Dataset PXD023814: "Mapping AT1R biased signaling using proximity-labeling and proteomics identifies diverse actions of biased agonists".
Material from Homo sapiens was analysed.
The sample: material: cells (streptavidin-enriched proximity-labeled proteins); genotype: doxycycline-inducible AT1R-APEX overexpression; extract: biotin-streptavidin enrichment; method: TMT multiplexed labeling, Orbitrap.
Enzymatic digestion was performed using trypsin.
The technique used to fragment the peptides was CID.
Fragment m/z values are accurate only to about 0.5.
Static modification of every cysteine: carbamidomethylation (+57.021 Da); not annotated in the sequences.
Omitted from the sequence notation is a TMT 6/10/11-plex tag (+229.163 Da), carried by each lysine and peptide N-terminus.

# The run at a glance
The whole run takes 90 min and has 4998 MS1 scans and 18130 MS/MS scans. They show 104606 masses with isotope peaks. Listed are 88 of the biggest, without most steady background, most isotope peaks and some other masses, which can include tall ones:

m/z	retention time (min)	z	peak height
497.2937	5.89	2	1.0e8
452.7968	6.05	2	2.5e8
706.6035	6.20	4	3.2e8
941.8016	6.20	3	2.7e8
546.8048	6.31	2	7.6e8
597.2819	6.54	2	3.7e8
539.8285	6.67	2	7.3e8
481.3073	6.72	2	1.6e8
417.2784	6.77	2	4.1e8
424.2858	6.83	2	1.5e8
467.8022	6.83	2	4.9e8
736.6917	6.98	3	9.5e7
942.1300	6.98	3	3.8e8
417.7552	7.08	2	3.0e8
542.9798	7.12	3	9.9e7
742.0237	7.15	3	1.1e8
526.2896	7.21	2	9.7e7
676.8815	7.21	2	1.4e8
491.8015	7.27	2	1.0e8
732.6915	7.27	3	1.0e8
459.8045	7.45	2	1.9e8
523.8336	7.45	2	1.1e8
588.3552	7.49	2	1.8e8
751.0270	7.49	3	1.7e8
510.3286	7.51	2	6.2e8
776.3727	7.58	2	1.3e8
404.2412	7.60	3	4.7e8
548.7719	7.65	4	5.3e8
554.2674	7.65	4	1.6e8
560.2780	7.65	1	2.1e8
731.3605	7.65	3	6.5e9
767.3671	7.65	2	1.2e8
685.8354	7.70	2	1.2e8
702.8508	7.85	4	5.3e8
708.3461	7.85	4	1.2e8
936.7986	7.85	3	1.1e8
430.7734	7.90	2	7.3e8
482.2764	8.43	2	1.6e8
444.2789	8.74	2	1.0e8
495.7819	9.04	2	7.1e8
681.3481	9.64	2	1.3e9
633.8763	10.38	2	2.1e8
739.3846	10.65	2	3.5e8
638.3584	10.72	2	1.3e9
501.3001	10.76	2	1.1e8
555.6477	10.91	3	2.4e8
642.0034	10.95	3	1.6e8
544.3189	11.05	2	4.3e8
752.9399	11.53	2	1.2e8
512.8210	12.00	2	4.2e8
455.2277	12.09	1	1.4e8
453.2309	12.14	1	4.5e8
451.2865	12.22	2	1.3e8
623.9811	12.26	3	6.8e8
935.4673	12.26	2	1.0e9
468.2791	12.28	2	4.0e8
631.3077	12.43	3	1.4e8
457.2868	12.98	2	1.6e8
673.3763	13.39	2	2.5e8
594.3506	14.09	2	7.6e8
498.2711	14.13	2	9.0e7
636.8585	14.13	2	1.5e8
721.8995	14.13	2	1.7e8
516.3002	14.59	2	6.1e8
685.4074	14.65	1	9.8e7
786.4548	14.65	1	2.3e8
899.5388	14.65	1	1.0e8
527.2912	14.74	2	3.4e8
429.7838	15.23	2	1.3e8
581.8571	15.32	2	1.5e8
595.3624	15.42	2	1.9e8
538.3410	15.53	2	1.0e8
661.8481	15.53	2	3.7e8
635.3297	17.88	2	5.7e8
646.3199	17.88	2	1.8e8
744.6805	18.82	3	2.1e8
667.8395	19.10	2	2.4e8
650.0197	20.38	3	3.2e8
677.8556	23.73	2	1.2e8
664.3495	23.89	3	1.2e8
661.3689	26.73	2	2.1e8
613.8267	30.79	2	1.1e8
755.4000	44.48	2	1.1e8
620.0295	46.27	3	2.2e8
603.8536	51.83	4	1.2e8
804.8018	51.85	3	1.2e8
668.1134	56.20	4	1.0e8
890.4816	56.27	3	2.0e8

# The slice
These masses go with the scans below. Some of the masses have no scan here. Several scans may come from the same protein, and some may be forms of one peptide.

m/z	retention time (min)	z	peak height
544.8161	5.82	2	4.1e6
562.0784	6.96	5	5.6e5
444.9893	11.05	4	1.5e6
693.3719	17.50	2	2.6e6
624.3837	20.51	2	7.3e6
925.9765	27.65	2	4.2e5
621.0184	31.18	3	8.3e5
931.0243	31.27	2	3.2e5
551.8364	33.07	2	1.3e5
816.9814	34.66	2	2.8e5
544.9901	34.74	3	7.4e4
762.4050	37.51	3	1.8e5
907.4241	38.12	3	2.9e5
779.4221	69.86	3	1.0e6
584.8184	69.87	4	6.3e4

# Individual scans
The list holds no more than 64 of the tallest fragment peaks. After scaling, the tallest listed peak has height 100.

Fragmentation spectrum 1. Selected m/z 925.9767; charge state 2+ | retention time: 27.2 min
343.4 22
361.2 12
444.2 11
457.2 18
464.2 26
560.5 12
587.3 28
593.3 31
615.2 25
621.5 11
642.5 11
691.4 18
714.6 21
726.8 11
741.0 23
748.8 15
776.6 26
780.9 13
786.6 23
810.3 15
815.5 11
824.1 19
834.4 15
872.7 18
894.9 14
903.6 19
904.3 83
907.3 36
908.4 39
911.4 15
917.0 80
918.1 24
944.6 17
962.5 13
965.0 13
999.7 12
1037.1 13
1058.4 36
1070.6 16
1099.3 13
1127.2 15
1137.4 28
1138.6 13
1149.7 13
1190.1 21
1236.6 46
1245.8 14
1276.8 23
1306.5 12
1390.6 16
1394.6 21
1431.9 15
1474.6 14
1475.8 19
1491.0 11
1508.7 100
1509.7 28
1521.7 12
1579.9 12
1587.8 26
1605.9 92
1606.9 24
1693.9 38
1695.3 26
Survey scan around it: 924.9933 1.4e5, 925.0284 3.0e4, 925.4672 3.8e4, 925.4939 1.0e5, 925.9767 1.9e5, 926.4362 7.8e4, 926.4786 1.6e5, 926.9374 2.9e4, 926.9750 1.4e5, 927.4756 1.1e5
Fragment assignments:
343.4  b1
361.2  y3
444.2  y4-H2O
457.2  b2
587.3  a4
615.2  b4
815.5  b6
907.3  y8
917.0  p-H2O++
944.6  b7
1058.4  b8
1137.4  y10
1138.6  y10 isotope
1236.6  y11
1276.8  b10
1394.6  y13
1508.7  y14
1509.7  y14 isotope
1587.8  b13-H2O
1605.9  b13
1606.9  b13 isotope
Peptide candidates: {"INGTVTENMSLTDAR": "99%"}
Source protein: Tight junction protein 2 (TJP2, Q9UDY2)

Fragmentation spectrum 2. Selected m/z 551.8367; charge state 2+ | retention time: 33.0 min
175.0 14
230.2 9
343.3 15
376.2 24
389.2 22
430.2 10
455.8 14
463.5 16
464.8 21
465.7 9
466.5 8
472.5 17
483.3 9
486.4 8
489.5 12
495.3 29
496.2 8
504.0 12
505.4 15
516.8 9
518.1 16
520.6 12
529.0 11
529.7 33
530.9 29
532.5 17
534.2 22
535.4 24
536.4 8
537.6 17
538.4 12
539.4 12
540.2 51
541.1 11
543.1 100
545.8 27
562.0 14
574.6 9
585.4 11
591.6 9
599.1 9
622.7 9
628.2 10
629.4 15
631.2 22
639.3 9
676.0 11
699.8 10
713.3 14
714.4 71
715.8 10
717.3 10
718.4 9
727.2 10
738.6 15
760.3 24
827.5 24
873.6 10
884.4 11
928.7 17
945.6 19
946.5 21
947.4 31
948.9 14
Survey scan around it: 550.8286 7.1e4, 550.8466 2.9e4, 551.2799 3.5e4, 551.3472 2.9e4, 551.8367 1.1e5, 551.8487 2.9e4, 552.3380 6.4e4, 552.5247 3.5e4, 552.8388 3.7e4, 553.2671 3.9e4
Fragment assignments:
175.0  y1
343.3  b1
389.2  y3
518.1  y4
543.1  p-H2O++
585.4  b3
631.2  y5
714.4  b4
760.3  y6
827.5  b5
928.7  b6
Peptide candidates: {"LELELTR": "80%", "something unlisted": "20%"}
Source protein: Protein Daple (CCDC88C, Q9P219), if the peptide is right

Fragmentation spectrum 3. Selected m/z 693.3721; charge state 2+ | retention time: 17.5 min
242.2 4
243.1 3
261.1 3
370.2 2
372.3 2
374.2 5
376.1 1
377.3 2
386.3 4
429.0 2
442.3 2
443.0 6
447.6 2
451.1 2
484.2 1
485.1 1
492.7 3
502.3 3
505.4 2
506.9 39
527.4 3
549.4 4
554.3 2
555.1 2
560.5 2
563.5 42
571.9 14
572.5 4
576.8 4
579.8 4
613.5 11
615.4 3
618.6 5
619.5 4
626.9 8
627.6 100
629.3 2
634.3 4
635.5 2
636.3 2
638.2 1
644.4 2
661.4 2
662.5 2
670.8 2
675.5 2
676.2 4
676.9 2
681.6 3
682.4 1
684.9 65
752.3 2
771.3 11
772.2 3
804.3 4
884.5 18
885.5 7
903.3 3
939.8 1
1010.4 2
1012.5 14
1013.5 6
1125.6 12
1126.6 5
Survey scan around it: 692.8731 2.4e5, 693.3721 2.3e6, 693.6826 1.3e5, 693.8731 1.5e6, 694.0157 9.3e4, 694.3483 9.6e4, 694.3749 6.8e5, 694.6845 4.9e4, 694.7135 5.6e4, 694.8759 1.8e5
Fragment assignments:
261.1  y2
374.2  y3
377.3  b1
502.3  y4
506.9  b6++
563.5  b7++
615.4  y5
627.6  b8++
634.3  b3
771.3  b4
772.2  b4 isotope
884.5  b5
885.5  b5 isotope
1012.5  b6
1013.5  b6 isotope
1125.6  b7
1126.6  b7 isotope
Peptide candidates: {"FQEHLQLQN": "99%"}
Source protein: Clathrin heavy chain 1 (CLTC, Q00610)

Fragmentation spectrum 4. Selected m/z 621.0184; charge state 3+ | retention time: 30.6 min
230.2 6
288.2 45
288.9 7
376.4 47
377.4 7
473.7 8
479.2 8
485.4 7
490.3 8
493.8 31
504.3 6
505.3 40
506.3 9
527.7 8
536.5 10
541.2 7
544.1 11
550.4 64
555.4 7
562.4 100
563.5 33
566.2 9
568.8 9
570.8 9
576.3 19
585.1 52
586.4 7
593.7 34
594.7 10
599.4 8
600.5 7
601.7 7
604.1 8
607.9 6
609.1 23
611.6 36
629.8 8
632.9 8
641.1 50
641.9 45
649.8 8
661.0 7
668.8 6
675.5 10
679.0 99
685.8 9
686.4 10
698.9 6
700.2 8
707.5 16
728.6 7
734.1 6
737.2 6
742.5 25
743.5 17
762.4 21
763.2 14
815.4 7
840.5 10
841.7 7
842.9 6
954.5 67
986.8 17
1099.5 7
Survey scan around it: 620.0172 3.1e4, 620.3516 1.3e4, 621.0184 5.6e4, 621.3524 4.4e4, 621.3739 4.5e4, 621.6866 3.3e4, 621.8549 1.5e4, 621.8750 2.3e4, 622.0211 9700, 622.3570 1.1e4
Fragment assignments:
376.4  y1
377.4  y1 isotope
493.8  b7++
505.3  y2
506.3  y2 isotope
550.4  b8++
555.4  b3-H2O
562.4  y3
563.5  y3 isotope
585.1  b9-H2O++
593.7  b9++
675.5  y4
679.0  b11++
686.4  b4
762.4  y5
815.4  b5
986.8  b7
1099.5  b8
Peptide candidates: {"QNTIENGLSLGEK": "99%"}
Source protein: Zinc finger FYVE domain-containing protein 16 (ZFYVE16, Q7Z3T8)

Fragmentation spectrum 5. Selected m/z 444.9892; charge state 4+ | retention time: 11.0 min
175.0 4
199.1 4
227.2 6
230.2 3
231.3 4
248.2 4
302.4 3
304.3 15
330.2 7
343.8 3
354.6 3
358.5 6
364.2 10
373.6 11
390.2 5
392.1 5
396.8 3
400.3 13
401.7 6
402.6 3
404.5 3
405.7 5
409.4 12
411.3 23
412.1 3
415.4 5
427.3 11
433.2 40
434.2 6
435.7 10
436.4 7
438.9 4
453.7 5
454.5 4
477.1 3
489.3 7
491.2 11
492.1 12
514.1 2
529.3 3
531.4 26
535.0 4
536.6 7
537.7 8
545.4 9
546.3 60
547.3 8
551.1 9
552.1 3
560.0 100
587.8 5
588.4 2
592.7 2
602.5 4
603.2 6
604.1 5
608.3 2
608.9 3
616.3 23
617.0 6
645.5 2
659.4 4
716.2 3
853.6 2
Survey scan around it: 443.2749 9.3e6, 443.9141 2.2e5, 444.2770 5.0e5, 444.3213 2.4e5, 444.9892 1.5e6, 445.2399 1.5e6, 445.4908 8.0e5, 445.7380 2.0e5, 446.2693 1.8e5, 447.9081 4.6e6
Fragment assignments:
175.0  y1
304.3  y2
373.6  b7+++
390.2  b1
411.3  b8+++
427.3  b5++
433.2  y3
434.2  y3 isotope
489.3  b2
491.2  b6++
492.1  b10+++
531.4  y8++
546.3  y4
547.3  y4 isotope
551.1  b7-H2O++
560.0  b7++
603.2  b3
616.3  b8++
659.4  y5
853.6  b5
Peptide candidates: {"CVNIHQHLLEER": "99%"}
Source protein: Tetratricopeptide repeat protein 27 (TTC27, Q6P3X3)

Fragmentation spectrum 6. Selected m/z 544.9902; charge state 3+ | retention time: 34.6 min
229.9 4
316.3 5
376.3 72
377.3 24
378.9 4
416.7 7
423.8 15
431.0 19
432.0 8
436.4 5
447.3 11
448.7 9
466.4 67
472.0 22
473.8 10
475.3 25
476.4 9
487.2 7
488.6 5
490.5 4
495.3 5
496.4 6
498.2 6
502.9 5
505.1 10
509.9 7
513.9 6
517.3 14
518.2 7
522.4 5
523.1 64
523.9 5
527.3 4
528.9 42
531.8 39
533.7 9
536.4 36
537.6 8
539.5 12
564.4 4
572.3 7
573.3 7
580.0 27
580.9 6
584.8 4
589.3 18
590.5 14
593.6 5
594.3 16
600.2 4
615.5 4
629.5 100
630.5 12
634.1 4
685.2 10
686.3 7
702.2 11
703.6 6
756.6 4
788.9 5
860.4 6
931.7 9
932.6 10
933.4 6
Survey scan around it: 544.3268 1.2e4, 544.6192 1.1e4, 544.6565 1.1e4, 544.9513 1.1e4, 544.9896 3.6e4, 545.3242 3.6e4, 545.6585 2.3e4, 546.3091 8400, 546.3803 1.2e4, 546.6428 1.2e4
Fragment assignments:
376.3  y1
377.3  y1 isotope
431.0  b6++
466.4  b7++
475.3  y2
476.4  y2 isotope
517.3  b3
523.1  b8++
572.3  y3-NH3
580.0  b9++
589.3  y3
594.3  y9++
629.5  b10++
702.2  y4
860.4  b6
Peptide candidates: {"DTATEIAINVK": "99%"}
Source protein: Diacylglycerol kinase eta (DGKH, Q86XP1)

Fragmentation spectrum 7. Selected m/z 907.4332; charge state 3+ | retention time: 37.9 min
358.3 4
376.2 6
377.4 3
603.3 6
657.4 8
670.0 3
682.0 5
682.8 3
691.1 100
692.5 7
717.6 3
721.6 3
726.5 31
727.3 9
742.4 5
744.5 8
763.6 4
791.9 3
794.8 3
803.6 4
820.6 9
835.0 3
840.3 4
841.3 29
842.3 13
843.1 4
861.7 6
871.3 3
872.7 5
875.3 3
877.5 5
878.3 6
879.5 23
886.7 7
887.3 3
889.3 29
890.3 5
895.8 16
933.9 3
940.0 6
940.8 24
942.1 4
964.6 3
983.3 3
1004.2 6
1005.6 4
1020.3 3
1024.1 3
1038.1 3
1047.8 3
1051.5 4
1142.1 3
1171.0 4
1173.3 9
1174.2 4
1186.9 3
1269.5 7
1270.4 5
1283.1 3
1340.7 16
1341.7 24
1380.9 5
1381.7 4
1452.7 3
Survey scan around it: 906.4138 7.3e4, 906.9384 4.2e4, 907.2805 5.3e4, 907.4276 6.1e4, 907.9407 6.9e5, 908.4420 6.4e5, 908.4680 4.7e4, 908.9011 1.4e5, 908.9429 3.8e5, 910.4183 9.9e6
Fragment assignments:
376.2  y1
603.3  y3
691.1  y9++
726.5  y10++
742.4  b4
841.3  b5
842.3  b5 isotope
877.5  y5
940.8  y14++
1173.3  b18++ or y18-H2O++
1269.5  b9
1270.4  b9 isotope
1340.7  b10
Peptide candidates: {"QPTWVPDSEAPN[Deamidated]CMNCQVK": "55%", "QPTWVPDSEAPNCMN[Deamidated]CQVK": "40%"}
Source protein: Zinc finger FYVE domain-containing protein 16 (ZFYVE16, Q7Z3T8)

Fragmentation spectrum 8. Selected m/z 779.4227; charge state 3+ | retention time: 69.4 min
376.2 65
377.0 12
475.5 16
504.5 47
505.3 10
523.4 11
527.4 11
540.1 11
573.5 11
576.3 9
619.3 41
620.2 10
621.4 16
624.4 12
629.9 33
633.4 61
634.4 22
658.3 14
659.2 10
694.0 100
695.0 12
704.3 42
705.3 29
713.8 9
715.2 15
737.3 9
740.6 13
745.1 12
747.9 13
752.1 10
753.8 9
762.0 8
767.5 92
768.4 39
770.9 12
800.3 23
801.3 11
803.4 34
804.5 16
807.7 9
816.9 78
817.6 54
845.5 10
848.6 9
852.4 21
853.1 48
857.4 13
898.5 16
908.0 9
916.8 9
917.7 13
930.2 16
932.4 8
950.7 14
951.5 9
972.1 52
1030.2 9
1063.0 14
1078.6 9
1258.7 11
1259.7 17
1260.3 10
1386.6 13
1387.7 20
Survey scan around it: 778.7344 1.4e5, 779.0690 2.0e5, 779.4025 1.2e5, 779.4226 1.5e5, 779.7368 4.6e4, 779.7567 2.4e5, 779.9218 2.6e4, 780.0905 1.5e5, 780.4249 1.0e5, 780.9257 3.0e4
Fragment assignments:
376.2  y1
377.0  y1 isotope
504.5  y2
505.3  y2 isotope
540.1  y8++
573.5  b8++
619.3  b3
620.2  b3 isotope
629.9  b9++
633.4  y3
634.4  y3 isotope
658.3  b10++
694.0  b11++
704.3  y4
767.5  b12++
803.4  y5
804.5  y5 isotope
816.9  b13++
845.5  b5
852.4  b14++
916.8  b15++
932.4  y6-H2O
972.1  b16-H2O++
1078.6  y8
1258.7  b9
1386.6  b11
Peptide candidates: {"EFLPEGQDIGAFVAEQK": "99%"}
Source protein: Eukaryotic translation initiation factor 4 gamma 1 (EIF4G1, Q04637)

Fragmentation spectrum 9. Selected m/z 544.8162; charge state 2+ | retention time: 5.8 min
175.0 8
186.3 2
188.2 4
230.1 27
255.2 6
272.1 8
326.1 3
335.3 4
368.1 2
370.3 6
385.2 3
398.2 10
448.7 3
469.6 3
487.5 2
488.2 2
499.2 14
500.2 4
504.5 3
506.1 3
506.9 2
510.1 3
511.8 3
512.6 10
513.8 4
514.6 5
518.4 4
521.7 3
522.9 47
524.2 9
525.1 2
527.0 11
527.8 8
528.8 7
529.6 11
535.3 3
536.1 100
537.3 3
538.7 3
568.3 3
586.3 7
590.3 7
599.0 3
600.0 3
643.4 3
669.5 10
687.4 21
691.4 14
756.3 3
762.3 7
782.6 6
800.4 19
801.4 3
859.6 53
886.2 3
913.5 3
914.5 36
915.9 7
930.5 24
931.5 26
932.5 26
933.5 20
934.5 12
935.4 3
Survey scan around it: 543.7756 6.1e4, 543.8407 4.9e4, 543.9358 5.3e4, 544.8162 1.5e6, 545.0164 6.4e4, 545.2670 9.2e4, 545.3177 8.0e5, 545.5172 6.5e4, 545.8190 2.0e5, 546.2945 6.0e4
Fragment assignments:
175.0  y1
272.1  y2-NH3
370.3  a2
385.2  y3-NH3
398.2  b2
499.2  b3
500.2  b3 isotope
536.1  p-H2O++
568.3  b4-H2O
586.3  b4
590.3  y5
687.4  b5
691.4  y6
762.3  y7
800.4  b6
801.4  b6 isotope
914.5  b7
Peptide candidates: {"PATSTLNR": "99%"}
Source protein: Eukaryotic translation initiation factor 4 gamma 1 (EIF4G1, Q04637)

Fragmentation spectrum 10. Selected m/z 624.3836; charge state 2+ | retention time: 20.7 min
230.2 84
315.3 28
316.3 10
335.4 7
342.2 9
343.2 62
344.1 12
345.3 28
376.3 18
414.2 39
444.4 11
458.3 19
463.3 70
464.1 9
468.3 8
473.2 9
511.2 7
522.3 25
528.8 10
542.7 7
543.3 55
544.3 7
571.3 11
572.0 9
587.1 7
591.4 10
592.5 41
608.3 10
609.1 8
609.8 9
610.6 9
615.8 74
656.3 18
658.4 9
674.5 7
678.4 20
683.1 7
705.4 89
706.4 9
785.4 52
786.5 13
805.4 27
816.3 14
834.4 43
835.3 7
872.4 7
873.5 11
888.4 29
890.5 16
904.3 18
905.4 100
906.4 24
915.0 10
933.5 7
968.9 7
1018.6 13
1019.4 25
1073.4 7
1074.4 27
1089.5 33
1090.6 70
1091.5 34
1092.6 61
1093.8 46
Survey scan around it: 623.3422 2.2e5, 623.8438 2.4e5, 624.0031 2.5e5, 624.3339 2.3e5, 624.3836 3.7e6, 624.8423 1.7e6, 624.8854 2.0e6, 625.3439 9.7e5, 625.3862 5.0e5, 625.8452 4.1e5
Fragment assignments:
315.3  a1
343.2  b1
376.3  y1
414.2  b2
463.3  y2
464.1  y2 isotope
543.3  b3
544.3  b3 isotope
592.5  y3
615.8  p-H2O++
656.3  b4
705.4  y4
706.4  y4 isotope
785.4  b5
786.5  b5 isotope
834.4  y5
835.3  y5 isotope
872.4  b6
888.4  y6-NH3
905.4  y6
906.4  y6 isotope
Peptide candidates: {"IAELESK": "99%"}
Source protein: Centrosomal protein of 55 kDa (CEP55, Q53EZ4)

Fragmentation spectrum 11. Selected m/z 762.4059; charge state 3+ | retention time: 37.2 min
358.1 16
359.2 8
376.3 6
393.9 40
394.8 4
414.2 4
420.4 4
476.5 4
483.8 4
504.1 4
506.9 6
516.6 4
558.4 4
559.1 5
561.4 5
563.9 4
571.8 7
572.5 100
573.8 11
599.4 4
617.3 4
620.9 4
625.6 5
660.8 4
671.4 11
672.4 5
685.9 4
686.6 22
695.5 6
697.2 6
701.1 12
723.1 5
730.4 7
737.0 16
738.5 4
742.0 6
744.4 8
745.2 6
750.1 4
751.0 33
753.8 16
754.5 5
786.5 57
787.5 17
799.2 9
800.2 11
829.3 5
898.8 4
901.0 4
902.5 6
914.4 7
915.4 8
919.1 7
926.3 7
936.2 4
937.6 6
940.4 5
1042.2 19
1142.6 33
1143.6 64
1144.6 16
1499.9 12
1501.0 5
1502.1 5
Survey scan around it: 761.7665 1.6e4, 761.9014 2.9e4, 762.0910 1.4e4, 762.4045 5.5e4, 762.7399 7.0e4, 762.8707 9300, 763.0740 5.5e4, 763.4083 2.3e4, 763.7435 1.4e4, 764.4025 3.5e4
Fragment assignments:
358.1  b1
376.3  y1
393.9  y5++
558.4  b3
561.4  y3
571.8  b8++
572.5  y8++
671.4  b4
685.9  b10++
686.6  y10++
786.5  y5
787.5  y5 isotope
914.4  b6
915.4  y6
1142.6  b8
1143.6  y8
1144.6  y8 isotope
1499.9  b11
1501.0  b11 isotope
Peptide candidates: {"QTVIQDPMPMEPQGQK": "99%"}
Source protein: Golgi-specific brefeldin A-resistance guanine nucleotide exchange factor 1 (GBF1, Q92538)

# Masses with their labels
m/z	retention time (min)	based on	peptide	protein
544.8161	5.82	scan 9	PATSTLNR	EIF4G1
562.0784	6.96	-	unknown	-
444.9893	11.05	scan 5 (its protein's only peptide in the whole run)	CVNIHQHLLEER	TTC27 (rests on one peptide)
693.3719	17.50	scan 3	FQEHLQLQN	CLTC
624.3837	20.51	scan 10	IAELESK	CEP55
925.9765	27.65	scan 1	INGTVTENMSLTDAR	TJP2
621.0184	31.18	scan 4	QNTIENGLSLGEK	ZFYVE16
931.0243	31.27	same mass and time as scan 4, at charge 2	QNTIENGLSLGEK	ZFYVE16
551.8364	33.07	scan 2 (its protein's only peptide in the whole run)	LELELTR (uncertain)	CCDC88C, if the peptide is right (rests on one peptide)
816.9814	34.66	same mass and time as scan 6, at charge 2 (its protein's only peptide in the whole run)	DTATEIAINVK	DGKH (rests on one peptide)
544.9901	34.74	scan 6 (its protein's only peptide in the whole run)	DTATEIAINVK	DGKH (rests on one peptide)
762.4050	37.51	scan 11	QTVIQDPMPMEPQGQK	GBF1
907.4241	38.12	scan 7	QPTWVPDSEAPN[Deamidated]CMNCQVK (site uncertain)	ZFYVE16
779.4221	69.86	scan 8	EFLPEGQDIGAFVAEQK	EIF4G1
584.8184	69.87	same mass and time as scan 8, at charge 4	EFLPEGQDIGAFVAEQK	EIF4G1

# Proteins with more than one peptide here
- Scans 4 and 7: 2 peptides of Zinc finger FYVE domain-containing protein 16 (ZFYVE16, Q7Z3T8). These scans cover residues 602-614 and 741-759 of its 1539 residues.
- Scans 8 and 9: 2 peptides of Eukaryotic translation initiation factor 4 gamma 1 (EIF4G1, Q04637). These scans cover residues 1115-1122 and 1405-1421 of its 1599 residues.